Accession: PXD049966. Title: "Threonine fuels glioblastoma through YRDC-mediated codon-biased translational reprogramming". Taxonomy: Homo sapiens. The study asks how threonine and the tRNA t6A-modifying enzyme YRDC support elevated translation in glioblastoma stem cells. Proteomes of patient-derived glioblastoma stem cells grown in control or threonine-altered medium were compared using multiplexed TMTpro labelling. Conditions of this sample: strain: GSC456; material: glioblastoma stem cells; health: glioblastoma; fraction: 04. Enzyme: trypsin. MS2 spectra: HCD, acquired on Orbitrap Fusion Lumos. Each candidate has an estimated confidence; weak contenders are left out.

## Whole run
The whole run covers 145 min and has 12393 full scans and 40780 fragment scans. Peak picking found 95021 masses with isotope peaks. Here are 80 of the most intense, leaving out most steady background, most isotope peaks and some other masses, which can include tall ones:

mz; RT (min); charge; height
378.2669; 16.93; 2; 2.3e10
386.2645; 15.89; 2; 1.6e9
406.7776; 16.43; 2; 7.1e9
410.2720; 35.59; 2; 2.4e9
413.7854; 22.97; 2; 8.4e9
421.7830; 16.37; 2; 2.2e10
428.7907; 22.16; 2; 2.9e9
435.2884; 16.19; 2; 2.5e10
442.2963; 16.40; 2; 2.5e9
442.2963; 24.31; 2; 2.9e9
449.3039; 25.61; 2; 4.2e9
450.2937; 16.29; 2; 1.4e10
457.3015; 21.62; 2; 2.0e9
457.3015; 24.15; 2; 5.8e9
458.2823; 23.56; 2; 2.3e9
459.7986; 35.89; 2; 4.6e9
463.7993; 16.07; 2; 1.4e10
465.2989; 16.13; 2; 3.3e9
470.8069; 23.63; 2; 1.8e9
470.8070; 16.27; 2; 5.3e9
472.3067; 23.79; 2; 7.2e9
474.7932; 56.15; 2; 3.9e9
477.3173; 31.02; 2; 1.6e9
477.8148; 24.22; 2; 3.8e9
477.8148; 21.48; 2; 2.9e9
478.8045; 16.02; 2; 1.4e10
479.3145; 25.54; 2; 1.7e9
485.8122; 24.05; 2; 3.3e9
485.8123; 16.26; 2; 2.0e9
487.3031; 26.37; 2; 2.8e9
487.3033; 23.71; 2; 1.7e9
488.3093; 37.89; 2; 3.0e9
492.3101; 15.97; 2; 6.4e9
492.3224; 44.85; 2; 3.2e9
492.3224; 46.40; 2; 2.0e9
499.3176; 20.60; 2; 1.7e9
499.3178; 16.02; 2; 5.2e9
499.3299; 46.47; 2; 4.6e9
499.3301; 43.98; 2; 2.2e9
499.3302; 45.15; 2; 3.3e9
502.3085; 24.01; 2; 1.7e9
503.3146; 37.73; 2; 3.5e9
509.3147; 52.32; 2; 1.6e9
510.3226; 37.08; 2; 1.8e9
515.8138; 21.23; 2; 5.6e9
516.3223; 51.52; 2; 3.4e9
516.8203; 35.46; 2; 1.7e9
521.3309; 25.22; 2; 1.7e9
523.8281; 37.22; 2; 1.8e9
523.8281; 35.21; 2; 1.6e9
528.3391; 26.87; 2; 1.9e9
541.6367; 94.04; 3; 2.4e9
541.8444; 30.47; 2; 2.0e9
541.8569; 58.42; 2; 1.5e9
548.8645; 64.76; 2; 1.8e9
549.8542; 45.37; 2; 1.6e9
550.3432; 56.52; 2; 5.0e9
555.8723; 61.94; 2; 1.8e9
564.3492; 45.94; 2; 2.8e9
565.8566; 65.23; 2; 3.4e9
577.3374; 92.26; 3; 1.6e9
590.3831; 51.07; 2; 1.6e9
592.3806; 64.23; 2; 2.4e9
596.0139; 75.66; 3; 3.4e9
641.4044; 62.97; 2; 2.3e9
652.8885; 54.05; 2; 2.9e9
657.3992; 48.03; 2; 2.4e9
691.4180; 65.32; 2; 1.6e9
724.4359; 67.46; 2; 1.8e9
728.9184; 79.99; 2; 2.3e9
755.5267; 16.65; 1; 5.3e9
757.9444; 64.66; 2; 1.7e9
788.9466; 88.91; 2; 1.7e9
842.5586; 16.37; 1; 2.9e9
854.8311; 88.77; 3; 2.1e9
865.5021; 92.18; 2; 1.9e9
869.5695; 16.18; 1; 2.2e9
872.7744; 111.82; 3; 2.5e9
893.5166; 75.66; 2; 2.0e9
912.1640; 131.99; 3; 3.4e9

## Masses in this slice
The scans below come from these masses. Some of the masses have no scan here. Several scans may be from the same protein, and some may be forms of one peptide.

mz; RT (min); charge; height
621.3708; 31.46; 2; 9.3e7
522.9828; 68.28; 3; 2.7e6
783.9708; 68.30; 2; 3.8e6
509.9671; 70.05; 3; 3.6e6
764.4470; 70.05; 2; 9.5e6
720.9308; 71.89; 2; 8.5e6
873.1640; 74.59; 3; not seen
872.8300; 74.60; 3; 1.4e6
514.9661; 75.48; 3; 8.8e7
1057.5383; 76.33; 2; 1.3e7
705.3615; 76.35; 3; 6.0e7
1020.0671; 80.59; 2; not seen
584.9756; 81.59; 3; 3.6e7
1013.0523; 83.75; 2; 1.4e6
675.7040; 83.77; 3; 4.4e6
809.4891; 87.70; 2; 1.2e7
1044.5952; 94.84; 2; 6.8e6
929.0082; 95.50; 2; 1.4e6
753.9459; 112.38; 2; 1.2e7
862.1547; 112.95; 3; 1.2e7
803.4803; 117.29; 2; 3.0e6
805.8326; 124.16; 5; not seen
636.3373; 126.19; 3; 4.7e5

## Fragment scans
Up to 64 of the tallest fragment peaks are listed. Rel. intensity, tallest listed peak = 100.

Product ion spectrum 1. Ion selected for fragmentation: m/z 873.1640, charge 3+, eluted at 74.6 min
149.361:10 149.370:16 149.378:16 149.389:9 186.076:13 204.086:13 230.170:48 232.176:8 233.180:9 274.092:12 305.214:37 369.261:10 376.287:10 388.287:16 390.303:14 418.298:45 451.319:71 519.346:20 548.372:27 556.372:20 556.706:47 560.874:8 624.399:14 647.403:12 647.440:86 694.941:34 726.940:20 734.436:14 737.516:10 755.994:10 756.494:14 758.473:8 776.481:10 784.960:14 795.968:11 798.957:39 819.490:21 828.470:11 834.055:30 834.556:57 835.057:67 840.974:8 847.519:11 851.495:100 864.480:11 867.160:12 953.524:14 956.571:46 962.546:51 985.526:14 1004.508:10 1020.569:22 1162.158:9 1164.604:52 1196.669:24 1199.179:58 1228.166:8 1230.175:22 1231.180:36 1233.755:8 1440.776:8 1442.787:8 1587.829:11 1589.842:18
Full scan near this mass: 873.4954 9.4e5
Marked peaks:
ion	m/z
tag ion	305.214
a(1)	390.303
b(1)	418.298
y(1)	451.319
b(2)	519.346
b(3)	647.403
y(3)	647.440
y(7)-64^2	694.941
y(7)^2	726.940
b(4)	734.436
y(4)-18	758.473
y(4)	776.481
b(9)^2	798.957
b(5)	847.519
prec-64^3	851.495
prec-17^3	867.160
y(6)-64	956.571
b(6)	962.546
b(12)^2	985.526
y(6)	1020.569
b(8)	1164.604
Best match: [+304.2071]-LTQSLDSDK[+304.2071]PM[+15.9949]EPVK[+304.2071] as its M+1 isotope
ID confidence: very likely
Also possible: nothing close
Source protein: Ras-associated and pleckstrin homology domains-containing protein 1 (RAPH1, Q70E73)

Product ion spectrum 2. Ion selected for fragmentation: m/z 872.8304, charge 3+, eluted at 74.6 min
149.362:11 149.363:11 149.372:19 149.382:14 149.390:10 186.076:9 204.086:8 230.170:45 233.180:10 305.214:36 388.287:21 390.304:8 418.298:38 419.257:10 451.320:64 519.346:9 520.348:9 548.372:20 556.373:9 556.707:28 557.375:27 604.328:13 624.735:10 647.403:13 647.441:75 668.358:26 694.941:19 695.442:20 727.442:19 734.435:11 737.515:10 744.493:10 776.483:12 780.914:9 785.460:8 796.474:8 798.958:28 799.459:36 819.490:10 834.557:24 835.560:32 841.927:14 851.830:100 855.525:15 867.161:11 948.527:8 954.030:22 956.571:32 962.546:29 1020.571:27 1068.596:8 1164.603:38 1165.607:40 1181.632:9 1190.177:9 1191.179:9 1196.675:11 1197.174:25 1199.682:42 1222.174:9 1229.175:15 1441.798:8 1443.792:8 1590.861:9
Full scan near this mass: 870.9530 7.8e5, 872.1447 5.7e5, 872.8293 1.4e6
Marked peaks:
ion	m/z
tag ion	305.214
a(1)	390.304
b(1)	418.298
y(1)	451.320
b(2)	519.346
b(3)	647.403
y(3)	647.441
b(4)	734.435
y(4)	776.483
b(9)^2	798.958
b(9)^2 iso1	799.459
prec-17^3	867.161
y(6)-64	956.571
b(6)	962.546
y(6)	1020.571
b(8)	1164.603
b(8) iso1	1165.607
Best match: [+304.2071]-LTQSLDSDK[+304.2071]PM[+15.9949]EPVK[+304.2071]
ID confidence: near certain
Also possible: nothing close
Source protein: Ras-associated and pleckstrin homology domains-containing protein 1 (RAPH1, Q70E73)

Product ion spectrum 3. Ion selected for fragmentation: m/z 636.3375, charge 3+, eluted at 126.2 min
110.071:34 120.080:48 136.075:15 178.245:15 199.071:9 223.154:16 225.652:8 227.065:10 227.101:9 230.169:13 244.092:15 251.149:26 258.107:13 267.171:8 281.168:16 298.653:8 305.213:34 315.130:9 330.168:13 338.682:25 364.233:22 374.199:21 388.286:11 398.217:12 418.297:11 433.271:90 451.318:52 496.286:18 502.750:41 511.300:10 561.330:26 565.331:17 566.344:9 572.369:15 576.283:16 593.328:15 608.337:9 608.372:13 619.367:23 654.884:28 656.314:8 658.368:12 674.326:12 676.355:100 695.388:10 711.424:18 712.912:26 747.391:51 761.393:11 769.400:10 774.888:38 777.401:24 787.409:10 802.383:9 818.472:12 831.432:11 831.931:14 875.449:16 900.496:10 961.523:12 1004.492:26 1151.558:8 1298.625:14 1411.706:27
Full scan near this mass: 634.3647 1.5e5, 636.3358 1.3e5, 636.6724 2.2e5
Marked peaks:
ion	m/z
Imm-H	110.071
Imm-F	120.080
tag ion	305.213
int QDA	315.130
int LHL	364.233
int FLH	398.217
b(1)	433.271
y(4)	496.286
int FLHL	511.300
b(2)	561.330
b(3)	676.355
b(4)	747.391
b(10)^2	774.888
b(11)^2	831.432
b(11)^2 iso1	831.931
b(5)	875.449
b(6)	1004.492
b(7)	1151.558
b(8)	1298.625
b(9)	1411.706
Best match: [+304.2071]-QQDAQEFFLHLIN
ID confidence: near certain
Also possible: nothing close
Source protein: Ubiquitin carboxyl-terminal hydrolase 5 (USP5, P45974)

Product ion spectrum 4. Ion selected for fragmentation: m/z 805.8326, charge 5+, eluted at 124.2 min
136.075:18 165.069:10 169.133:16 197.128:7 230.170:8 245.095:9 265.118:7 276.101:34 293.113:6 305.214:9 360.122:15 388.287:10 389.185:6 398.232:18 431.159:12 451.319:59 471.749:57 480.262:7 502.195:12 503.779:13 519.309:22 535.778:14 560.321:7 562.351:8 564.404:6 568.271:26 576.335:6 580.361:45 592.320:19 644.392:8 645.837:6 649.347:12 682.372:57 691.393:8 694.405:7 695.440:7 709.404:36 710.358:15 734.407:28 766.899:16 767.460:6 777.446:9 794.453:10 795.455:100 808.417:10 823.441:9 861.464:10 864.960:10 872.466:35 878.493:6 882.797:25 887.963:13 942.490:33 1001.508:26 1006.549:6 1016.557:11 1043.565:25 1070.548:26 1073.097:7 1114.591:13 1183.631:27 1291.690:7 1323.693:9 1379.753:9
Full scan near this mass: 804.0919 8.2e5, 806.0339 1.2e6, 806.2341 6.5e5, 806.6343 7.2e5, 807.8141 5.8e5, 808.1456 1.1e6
Marked peaks:
ion	m/z
Imm-Y	136.075
int PV-28	169.133
int PV	197.128
int PM[+15.9949]	245.095
int EY-28	265.118
int M[+15.9949]Q	276.101
int EY	293.113
tag ion	305.214
int PM[+15.9949]D	360.122
int IM[+15.9949]Q	389.185
int PM[+15.9949]DA	431.159
y(1)	451.319
int PM[+15.9949]DAA	502.195
b(2)	519.309
y(2)-18	562.351
y(2)	580.361
b(3)	682.372
y(3)-18	691.393
y(3)	709.404
a(4)	767.460
b(4)-18	777.446
b(4)	795.455
y(4)	872.466
b(5)-64	878.493
y(17)^3	882.797
b(5)	942.490
y(5)	1001.508
b(6)-64	1006.549
y(11)^2	1016.557
b(6)	1070.548
y(12)^2	1073.097
y(6)	1114.591
b(7)	1183.631
y(17)-64^2	1291.690
y(17)^2	1323.693
b(9)	1379.753
Best match: [+304.2071]-VDYIM[+15.9949]QLPVPM[+15.9949]DAALNK[+304.2071]EELLEYEEK[+304.2071]
ID confidence: near certain
Also possible: nothing close
Source protein: Ubiquitin carboxyl-terminal hydrolase 5 (USP5, P45974)

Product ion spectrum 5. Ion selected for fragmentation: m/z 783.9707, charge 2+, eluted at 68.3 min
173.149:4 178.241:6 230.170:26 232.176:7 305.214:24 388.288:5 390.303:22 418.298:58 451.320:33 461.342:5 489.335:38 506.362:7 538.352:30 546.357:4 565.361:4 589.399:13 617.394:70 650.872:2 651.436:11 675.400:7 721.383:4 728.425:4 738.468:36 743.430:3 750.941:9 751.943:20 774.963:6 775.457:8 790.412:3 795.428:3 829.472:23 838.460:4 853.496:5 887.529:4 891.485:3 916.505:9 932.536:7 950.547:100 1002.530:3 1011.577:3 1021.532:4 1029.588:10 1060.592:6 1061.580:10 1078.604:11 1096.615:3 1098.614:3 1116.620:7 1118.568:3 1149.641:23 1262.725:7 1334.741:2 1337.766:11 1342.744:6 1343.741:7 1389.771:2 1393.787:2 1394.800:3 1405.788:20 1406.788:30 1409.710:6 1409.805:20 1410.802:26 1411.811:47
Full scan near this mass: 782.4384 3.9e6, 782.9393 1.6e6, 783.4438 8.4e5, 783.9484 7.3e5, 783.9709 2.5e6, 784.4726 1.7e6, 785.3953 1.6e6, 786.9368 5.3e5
Marked peaks:
ion	m/z
tag ion	305.214
a(1)	390.303
b(1)	418.298
y(1)	451.320
a(2)	461.342
b(2)	489.335
y(2)	538.352
a(3)	589.399
b(3)	617.394
y(3)	651.436
y(4)	738.468
prec-18^2	774.963
prec-17^2	775.457
b(5)	829.472
y(5)	853.496
b(6)	916.505
y(6)-18	932.536
y(6)	950.547
b(7)-18	1011.577
b(7)	1029.588
y(7)-18	1060.592
y(7)-17	1061.580
y(7)	1078.604
b(8)-18	1098.614
b(8)	1116.620
y(8)	1149.641
Best match: [+304.2071]-LAQPDSLSK[+304.2071]
ID confidence: near certain
Also possible: nothing close
Source protein: MIF4G domain-containing protein (MIF4GD, A9UHW6)

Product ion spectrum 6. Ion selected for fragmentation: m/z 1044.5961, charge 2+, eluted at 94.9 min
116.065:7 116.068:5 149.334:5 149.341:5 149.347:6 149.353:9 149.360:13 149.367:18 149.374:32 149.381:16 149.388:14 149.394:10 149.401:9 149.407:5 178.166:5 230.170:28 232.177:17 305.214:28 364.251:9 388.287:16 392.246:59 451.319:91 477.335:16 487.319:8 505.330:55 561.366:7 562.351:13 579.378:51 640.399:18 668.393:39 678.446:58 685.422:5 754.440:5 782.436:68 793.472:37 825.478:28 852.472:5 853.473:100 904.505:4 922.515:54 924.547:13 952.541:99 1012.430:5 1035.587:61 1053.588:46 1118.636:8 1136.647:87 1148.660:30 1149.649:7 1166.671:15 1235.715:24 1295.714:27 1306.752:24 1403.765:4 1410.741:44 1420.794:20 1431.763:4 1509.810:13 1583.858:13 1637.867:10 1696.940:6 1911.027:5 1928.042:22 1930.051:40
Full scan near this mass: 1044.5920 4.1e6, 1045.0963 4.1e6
Marked peaks:
ion	m/z
tag ion	305.214
a(1)	392.246
y(1)	451.319
a(2)	505.330
b(4)	793.472
y(5)-18	904.505
y(5)	922.515
y(6)	1035.587
b(6)	1053.588
b(7)-18	1148.660
b(7)	1166.671
b(8)	1295.714
b(11)	1637.867
Best match: [+304.2071]-DILFPYIEENVK[+304.2071]
ID confidence: very likely
Also possible: nothing close
Source protein: Enolase-phosphatase E1 (ENOPH1, Q9UHY7)

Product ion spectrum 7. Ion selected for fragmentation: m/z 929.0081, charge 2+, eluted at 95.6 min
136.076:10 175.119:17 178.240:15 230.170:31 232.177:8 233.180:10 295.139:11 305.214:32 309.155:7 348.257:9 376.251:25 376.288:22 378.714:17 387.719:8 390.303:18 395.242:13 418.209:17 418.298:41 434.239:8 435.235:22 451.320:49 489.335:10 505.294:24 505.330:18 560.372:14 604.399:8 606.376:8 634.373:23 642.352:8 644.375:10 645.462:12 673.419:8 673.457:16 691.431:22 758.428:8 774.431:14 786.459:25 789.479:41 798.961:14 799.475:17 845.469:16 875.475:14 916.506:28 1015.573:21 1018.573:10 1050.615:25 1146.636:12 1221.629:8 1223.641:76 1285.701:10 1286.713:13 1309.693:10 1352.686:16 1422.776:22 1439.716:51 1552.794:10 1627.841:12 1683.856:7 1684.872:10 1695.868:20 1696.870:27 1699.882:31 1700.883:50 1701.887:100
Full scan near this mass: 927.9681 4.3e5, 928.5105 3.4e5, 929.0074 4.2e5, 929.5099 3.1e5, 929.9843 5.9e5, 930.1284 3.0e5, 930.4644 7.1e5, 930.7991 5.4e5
Marked peaks:
ion	m/z
Imm-Y	136.076
y(1)	175.119
tag ion	305.214
a(1)	390.303
y(3)-17	418.209
b(1)	418.298
y(3)	435.235
b(2)	505.330
a(3)	606.376
b(3)	634.373
b(7)	1018.573
b(8)	1146.636
y(10)	1223.641
b(9)	1309.693
y(11)	1352.686
b(10)	1422.776
y(12)	1439.716
Best match: [+304.2071]-LSEPSSLQYLPYR
ID confidence: near certain
Also possible: nothing close
Source protein: 3-hydroxy-3-methylglutaryl-coenzyme A reductase (HMGCR, P04035)

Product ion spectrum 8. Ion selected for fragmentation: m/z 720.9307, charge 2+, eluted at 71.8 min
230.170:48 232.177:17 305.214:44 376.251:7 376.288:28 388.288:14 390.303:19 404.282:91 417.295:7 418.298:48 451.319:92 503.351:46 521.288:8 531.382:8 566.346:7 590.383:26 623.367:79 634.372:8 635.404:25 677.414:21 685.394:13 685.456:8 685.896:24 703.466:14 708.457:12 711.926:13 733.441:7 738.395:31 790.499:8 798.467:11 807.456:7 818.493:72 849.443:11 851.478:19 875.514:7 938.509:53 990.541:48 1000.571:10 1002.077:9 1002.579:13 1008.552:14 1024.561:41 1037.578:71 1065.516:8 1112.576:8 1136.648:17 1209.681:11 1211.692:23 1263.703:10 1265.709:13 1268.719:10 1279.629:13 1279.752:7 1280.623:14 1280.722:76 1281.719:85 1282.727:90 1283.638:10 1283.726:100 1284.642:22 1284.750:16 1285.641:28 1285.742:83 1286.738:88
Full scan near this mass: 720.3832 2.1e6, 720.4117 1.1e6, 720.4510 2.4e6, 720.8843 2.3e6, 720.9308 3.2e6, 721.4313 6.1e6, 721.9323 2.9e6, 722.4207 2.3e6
Marked peaks:
ion	m/z
tag ion	305.214
a(1)	376.288
b(1)	404.282
y(1)	451.319
b(2)	503.351
y(2)	566.346
b(3)	590.383
y(3)	623.367
b(4)-18	685.456
b(4)	703.466
prec-18^2	711.926
y(4)	738.395
a(5)	790.499
b(5)	818.493
y(5)	851.478
b(6)	875.514
y(6)	938.509
b(7)	990.541
y(7)	1037.578
Best match: [+304.2071]-VVSLDGDK[+304.2071]
ID confidence: near certain
Also possible: nothing close
Source protein: Fatty acid-binding protein, brain (FABP7, O15540)

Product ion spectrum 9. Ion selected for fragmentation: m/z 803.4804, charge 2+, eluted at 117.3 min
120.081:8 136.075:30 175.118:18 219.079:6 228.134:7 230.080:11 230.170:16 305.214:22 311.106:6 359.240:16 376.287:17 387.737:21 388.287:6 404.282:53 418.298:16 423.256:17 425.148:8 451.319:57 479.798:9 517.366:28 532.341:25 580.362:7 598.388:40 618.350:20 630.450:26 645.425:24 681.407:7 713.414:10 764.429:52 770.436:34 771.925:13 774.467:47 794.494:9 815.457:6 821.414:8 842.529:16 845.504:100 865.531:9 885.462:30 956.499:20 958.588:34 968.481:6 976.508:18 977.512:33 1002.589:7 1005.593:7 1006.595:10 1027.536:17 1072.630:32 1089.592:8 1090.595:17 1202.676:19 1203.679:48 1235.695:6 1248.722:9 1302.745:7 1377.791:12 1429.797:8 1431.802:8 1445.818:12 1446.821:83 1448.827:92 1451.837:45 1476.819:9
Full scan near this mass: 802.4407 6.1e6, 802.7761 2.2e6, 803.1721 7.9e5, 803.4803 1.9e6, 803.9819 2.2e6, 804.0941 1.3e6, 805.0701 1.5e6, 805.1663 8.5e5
Marked peaks:
ion	m/z
Imm-Y	136.075
y(1)	175.118
tag ion	305.214
y(3)	359.240
a(1)	376.287
b(1)	404.282
b(2)	517.366
b(3)	630.450
y(6)	764.429
b(5)	842.529
y(8)	976.508
b(6)	1005.593
y(9)	1089.592
y(10)	1202.676
Best match: [+304.2071]-VILPDYLEIAR
ID confidence: near certain
Also possible: nothing close
Source protein: Ubiquitin carboxyl-terminal hydrolase 5 (USP5, P45974)

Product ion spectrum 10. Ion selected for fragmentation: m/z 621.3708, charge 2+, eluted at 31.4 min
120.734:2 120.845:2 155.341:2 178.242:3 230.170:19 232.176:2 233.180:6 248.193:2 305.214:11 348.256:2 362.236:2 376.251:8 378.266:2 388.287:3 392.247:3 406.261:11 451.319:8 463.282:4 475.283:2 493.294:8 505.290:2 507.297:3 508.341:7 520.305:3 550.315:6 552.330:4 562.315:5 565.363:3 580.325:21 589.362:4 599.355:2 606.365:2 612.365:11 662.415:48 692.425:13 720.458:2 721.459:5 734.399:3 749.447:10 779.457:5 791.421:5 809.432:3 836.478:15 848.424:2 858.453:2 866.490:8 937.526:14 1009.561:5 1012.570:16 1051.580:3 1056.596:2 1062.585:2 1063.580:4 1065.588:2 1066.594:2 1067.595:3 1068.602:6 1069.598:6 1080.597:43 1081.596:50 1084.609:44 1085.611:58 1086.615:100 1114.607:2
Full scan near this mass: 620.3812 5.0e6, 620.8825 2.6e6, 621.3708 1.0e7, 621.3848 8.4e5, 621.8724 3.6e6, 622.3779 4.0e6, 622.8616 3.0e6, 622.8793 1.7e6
Marked peaks:
ion	m/z
tag ion	305.214
a(1)	378.266
b(1)	406.261
y(1)	451.319
b(2)-18	475.283
b(2)	493.294
y(2)	508.341
a(3)	552.330
b(3)-18	562.315
y(3)	565.363
b(3)	580.325
prec-18^2	612.365
y(4)	662.415
b(5)	734.399
y(5)	749.447
b(6)	791.421
y(6)	836.478
Best match: [+304.2071]-TSSPGGK[+304.2071]
ID confidence: near certain
Also possible: nothing close
Source protein: Ras-associated and pleckstrin homology domains-containing protein 1 (RAPH1, Q70E73)

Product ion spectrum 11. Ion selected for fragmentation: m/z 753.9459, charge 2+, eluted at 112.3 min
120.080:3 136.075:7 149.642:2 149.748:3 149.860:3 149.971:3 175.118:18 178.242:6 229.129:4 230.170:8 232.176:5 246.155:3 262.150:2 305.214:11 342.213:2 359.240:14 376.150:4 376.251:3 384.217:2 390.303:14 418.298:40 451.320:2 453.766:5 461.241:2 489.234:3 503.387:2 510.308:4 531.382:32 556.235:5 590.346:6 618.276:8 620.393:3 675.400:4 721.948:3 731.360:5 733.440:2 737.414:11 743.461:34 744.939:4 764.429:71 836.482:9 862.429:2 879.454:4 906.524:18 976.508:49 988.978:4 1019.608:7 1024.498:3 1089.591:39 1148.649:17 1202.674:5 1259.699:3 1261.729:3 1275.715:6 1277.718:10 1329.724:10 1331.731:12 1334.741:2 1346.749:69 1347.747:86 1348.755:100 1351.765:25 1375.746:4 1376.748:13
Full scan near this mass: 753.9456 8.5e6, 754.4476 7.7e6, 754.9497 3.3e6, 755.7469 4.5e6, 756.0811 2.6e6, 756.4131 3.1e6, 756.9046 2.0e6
Compared with scan 9, this peptide measures about 99.07 Da lighter. The peaks in common include that scan's y(1), y(3), y(6), y(8) and y(9). Shifted by that mass: scan 9's b(2) to 418.298 (b(1) here), b(3) to 531.382 (b(2) here), b(5) to 743.461 (b(4) here), b(6) to 906.524 (b(5) here).
Marked peaks:
ion	m/z
Imm-Y	136.075
y(1)	175.118
y(2)-17	229.129
y(2)	246.155
tag ion	305.214
y(3)-17	342.213
y(3)	359.240
int PDY	376.150
a(1)	390.303
b(1)	418.298
int LPDY	489.234
a(2)	503.387
b(2)	531.382
int PDYLE	618.276
int PDYLEI	731.360
b(4)	743.461
prec-18^2	744.939
y(6)	764.429
y(7)-17	862.429
y(7)	879.454
b(5)	906.524
y(8)	976.508
b(6)	1019.608
y(9)	1089.591
b(7)	1148.649
b(8)	1261.729
Best match: [+304.2071]-ILPDYLEIAR
ID confidence: near certain
Also possible: nothing close
Source protein: Ubiquitin carboxyl-terminal hydrolase 5 (USP5, P45974)

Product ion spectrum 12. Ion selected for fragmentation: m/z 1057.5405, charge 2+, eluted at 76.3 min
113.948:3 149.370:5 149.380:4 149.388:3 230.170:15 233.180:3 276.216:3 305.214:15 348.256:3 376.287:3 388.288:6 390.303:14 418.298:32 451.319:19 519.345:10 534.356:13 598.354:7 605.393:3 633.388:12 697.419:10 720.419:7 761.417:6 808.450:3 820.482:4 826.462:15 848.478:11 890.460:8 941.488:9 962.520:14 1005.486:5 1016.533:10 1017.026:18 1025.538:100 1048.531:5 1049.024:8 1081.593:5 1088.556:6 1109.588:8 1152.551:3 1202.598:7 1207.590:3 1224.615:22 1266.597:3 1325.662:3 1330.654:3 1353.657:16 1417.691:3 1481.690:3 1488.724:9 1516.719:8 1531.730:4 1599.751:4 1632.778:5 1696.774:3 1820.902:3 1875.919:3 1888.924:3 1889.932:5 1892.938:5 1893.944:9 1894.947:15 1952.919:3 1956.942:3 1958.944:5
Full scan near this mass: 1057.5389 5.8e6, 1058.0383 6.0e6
Marked peaks:
ion	m/z
tag ion	305.214
a(1)	390.303
b(1)	418.298
y(1)	451.319
b(2)	519.345
y(2)-64	534.356
y(2)	598.354
a(3)	605.393
b(3)	633.388
y(3)-64	697.419
b(4)	720.419
y(3)	761.417
a(5)	820.482
y(4)-64	826.462
b(5)	848.478
y(4)	890.460
y(5)-64	941.488
b(6)	962.520
y(5)	1005.486
prec-64^2	1025.538
prec-18^2	1048.531
prec-17^2	1049.024
a(7)	1081.593
y(6)-64	1088.556
b(7)	1109.588
y(6)	1152.551
y(7)-64	1202.598
b(8)-17	1207.590
b(8)	1224.615
y(7)	1266.597
a(9)	1325.662
y(8)-64	1330.654
b(9)	1353.657
y(9)-64	1417.691
y(9)	1481.690
a(10)	1488.724
b(10)	1516.719
y(10)-64	1531.730
b(11)-64	1599.751
y(11)-64	1632.778
y(11)	1696.774
Best match: [+304.2071]-LTNSQNFDEYM[+15.9949]K[+304.2071]
ID confidence: near certain
Also possible: nothing close
Source protein: Fatty acid-binding protein, brain (FABP7, O15540)

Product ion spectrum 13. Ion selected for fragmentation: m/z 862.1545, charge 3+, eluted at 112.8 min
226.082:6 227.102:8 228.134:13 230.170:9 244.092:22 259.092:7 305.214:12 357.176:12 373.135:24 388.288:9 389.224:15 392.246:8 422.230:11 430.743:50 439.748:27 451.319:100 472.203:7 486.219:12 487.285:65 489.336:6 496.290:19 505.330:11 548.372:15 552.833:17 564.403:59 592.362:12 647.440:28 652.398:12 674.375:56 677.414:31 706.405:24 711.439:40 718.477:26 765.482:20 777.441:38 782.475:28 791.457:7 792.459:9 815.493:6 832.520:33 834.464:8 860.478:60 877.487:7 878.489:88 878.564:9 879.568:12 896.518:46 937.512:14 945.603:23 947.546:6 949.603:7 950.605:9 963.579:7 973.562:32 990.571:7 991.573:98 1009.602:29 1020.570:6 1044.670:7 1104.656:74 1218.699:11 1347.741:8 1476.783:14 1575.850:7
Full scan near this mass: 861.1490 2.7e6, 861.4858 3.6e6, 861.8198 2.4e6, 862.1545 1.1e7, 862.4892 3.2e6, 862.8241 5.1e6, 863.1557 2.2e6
Marked peaks:
ion	m/z
int NE-18	226.082
int IN	228.134
int NE	244.092
int EE	259.092
tag ion	305.214
int INE	357.176
int NEE	373.135
b(1)	392.246
y(1)	451.319
int NEEV	472.203
int INEE	486.219
b(2)	505.330
y(2)	564.403
b(3)	592.362
y(3)-64	647.440
b(4)	706.405
y(3)	711.439
y(4)-64	718.477
b(5)	777.441
y(4)	782.475
y(5)-64	832.520
b(6)-18	860.478
b(6)	878.489
y(5)	896.518
y(6)-64	945.603
a(7)	963.579
b(7)-18	973.562
b(7)	991.573
y(6)	1009.602
y(7)-64	1044.670
b(8)	1104.656
b(9)	1218.699
b(10)	1347.741
b(11)	1476.783
b(12)	1575.850
Best match: [+304.2071]-SLSNATIINEEVLNAM[+15.9949]LK[+304.2071]
ID confidence: near certain
Also possible: nothing close
Source protein: Signal recognition particle subunit SRP54 (SRP54, P61011)

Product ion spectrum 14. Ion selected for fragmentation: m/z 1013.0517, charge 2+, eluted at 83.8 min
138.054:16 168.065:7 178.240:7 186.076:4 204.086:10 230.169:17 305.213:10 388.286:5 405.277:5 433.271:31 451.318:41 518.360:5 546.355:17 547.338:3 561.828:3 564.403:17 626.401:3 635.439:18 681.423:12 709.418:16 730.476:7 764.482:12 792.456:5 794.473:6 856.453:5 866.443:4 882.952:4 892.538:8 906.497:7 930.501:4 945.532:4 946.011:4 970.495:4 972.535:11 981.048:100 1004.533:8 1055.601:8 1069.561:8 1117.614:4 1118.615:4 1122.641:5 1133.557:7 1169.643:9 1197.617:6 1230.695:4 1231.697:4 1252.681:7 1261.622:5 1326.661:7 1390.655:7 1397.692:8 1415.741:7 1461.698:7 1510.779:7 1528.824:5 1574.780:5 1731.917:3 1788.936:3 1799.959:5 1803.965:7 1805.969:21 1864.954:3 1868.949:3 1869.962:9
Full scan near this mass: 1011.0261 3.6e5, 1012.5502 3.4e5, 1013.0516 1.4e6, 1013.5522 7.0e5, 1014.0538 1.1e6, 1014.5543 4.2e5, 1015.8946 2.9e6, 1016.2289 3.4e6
Marked peaks:
ion	m/z
tag ion	305.213
a(1)	405.277
b(1)	433.271
y(1)	451.318
a(2)	518.360
b(2)	546.355
y(2)	564.403
y(3)	635.439
a(3)	681.423
b(3)	709.418
y(4)	764.482
b(4)-64	792.456
b(4)	856.453
y(5)	892.538
b(5)-64	906.497
b(5)	970.495
prec-64^2	981.048
prec-17^2	1004.533
y(6)	1055.601
b(6)-64	1069.561
b(6)	1133.557
y(7)	1169.643
b(7)-64	1197.617
y(8)-64	1252.681
b(7)	1261.622
b(8)-64	1326.661
b(8)	1390.655
b(9)-64	1397.692
y(9)-64	1415.741
b(9)	1461.698
b(10)-64	1510.779
y(10)-64	1528.824
b(10)	1574.780
Best match: [+304.2071]-QLYM[+15.9949]NYQEALK[+304.2071]
ID confidence: near certain
Also possible: nothing close
Source protein: Ras-associated and pleckstrin homology domains-containing protein 1 (RAPH1, Q70E73)

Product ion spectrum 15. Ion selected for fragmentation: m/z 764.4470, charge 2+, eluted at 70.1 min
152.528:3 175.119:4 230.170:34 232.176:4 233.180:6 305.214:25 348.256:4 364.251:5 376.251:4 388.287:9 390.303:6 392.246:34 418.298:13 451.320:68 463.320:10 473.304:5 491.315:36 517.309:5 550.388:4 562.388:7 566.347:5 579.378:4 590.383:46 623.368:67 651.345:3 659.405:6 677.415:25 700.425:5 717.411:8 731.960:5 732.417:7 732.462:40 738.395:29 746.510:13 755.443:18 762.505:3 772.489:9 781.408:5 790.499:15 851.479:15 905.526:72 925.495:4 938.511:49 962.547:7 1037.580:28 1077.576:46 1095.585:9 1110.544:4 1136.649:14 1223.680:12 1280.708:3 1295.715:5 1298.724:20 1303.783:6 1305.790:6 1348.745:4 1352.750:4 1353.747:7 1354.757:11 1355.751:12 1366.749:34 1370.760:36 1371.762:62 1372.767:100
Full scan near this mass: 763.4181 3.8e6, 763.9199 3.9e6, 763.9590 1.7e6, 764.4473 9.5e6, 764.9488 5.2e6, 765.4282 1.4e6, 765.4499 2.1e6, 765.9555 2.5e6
Against scan 8, this peptide measures about 87.03 Da heavier. The peaks in common include that scan's y(1), y(2), y(3), y(4), y(5), y(6) and y(7). Moved by the same mass: scan 8's b(1) to 491.315 (b(2) here), b(2) to 590.383 (b(3) here), b(3) to 677.415 (b(4) here), b(4) to 790.499 (b(5) here), b(5) to 905.526 (b(6) here).
Marked peaks:
ion	m/z
tag ion	305.214
a(1)	364.251
b(1)	392.246
y(1)	451.320
a(2)	463.320
b(2)-18	473.304
b(2)	491.315
a(3)	562.388
y(2)	566.347
b(3)	590.383
y(3)	623.368
b(4)-18	659.405
b(4)	677.415
y(4)	738.395
prec-18^2	755.443
a(5)	762.505
b(5)-18	772.489
b(5)	790.499
y(5)	851.479
b(6)	905.526
y(6)	938.511
b(7)	962.547
y(7)	1037.580
b(8)	1077.576
y(8)	1136.649
Best match: [+304.2071]-SVVSLDGDK[+304.2071]
ID confidence: near certain
Also possible: nothing close
Source protein: Fatty acid-binding protein, brain (FABP7, O15540)

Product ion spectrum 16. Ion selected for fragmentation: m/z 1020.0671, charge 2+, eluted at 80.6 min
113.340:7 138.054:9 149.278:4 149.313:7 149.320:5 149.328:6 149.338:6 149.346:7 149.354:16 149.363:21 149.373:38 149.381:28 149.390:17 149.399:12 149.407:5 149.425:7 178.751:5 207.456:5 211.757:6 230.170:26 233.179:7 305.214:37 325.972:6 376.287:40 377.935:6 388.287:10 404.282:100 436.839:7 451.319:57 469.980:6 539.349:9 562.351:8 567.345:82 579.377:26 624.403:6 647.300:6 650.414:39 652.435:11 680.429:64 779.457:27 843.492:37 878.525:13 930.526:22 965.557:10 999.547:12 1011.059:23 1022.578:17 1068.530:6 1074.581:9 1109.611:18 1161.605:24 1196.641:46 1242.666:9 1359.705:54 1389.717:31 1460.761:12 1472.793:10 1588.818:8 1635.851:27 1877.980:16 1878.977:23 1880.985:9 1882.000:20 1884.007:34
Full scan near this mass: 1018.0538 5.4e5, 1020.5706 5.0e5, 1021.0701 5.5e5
Marked peaks:
ion	m/z
tag ion	305.214
a(1)	376.287
b(1)	404.282
y(1)	451.319
a(2)	539.349
y(2)-17	562.351
b(2)	567.345
y(2)	579.377
y(3)	650.414
a(3)	652.435
b(3)	680.429
y(4)	779.457
b(4)	843.492
y(5)	878.525
b(5)	930.526
y(6)	965.557
b(6)-18	999.547
prec-18^2	1011.059
y(7)	1022.578
b(7)	1074.581
y(8)	1109.611
b(8)	1161.605
y(9)	1196.641
b(9)-18	1242.666
y(10)	1359.705
b(10)	1389.717
b(11)	1460.761
y(11)	1472.793
b(12)	1588.818
y(12)	1635.851
Best match: [+304.2071]-VYIYSSGSVEAQK[+304.2071]
ID confidence: near certain
Also possible: nothing close
Source protein: Enolase-phosphatase E1 (ENOPH1, Q9UHY7)

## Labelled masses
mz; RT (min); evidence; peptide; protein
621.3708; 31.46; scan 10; [+304.2071]-TSSPGGK[+304.2071]; RAPH1
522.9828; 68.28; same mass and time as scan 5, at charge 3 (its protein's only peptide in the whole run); [+304.2071]-LAQPDSLSK[+304.2071]; MIF4GD (rests on one peptide)
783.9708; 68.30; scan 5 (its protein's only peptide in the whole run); [+304.2071]-LAQPDSLSK[+304.2071]; MIF4GD (rests on one peptide)
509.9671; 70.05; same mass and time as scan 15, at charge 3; [+304.2071]-SVVSLDGDK[+304.2071]; FABP7
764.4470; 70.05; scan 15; [+304.2071]-SVVSLDGDK[+304.2071]; FABP7
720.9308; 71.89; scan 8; [+304.2071]-VVSLDGDK[+304.2071]; FABP7
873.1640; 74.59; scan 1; [+304.2071]-LTQSLDSDK[+304.2071]PM[+15.9949]EPVK[+304.2071] as its M+1 isotope; RAPH1
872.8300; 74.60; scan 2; [+304.2071]-LTQSLDSDK[+304.2071]PM[+15.9949]EPVK[+304.2071]; RAPH1
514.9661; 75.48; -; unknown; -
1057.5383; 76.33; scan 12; [+304.2071]-LTNSQNFDEYM[+15.9949]K[+304.2071]; FABP7
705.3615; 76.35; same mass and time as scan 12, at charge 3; [+304.2071]-LTNSQNFDEYM[+15.9949]K[+304.2071]; FABP7
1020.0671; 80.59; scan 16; [+304.2071]-VYIYSSGSVEAQK[+304.2071]; ENOPH1
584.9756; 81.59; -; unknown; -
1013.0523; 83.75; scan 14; [+304.2071]-QLYM[+15.9949]NYQEALK[+304.2071]; RAPH1
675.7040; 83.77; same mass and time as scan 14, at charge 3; [+304.2071]-QLYM[+15.9949]NYQEALK[+304.2071]; RAPH1
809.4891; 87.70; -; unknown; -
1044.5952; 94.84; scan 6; [+304.2071]-DILFPYIEENVK[+304.2071]; ENOPH1
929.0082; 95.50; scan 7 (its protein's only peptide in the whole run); [+304.2071]-LSEPSSLQYLPYR; HMGCR (rests on one peptide)
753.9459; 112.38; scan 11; [+304.2071]-ILPDYLEIAR; USP5
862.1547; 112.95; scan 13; [+304.2071]-SLSNATIINEEVLNAM[+15.9949]LK[+304.2071]; SRP54
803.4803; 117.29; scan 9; [+304.2071]-VILPDYLEIAR; USP5
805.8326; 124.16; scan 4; [+304.2071]-VDYIM[+15.9949]QLPVPM[+15.9949]DAALNK[+304.2071]EELLEYEEK[+304.2071]; USP5
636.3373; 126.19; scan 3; [+304.2071]-QQDAQEFFLHLIN; USP5

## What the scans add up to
- Scans 1, 2, 10 and 14: 3 peptides of Ras-associated and pleckstrin homology domains-containing protein 1 (RAPH1, Q70E73). These scans cover residues 38-52, 508-518 and 963-969 of its 1250 residues.
- Scans 3, 4, 9 and 11: 4 peptides of Ubiquitin carboxyl-terminal hydrolase 5 (USP5, P45974). These scans cover residues 123-133, 433-445 and 483-508 of its 858 residues.
- Scans 6 and 16: 2 peptides of Enolase-phosphatase E1 (ENOPH1, Q9UHY7). These scans cover residues 29-40 and 149-161 of its 261 residues.
- Scans 8, 12 and 15: 3 peptides of Fatty acid-binding protein, brain (FABP7, O15540). These scans cover residues 11-22 and 83-91 of its 132 residues.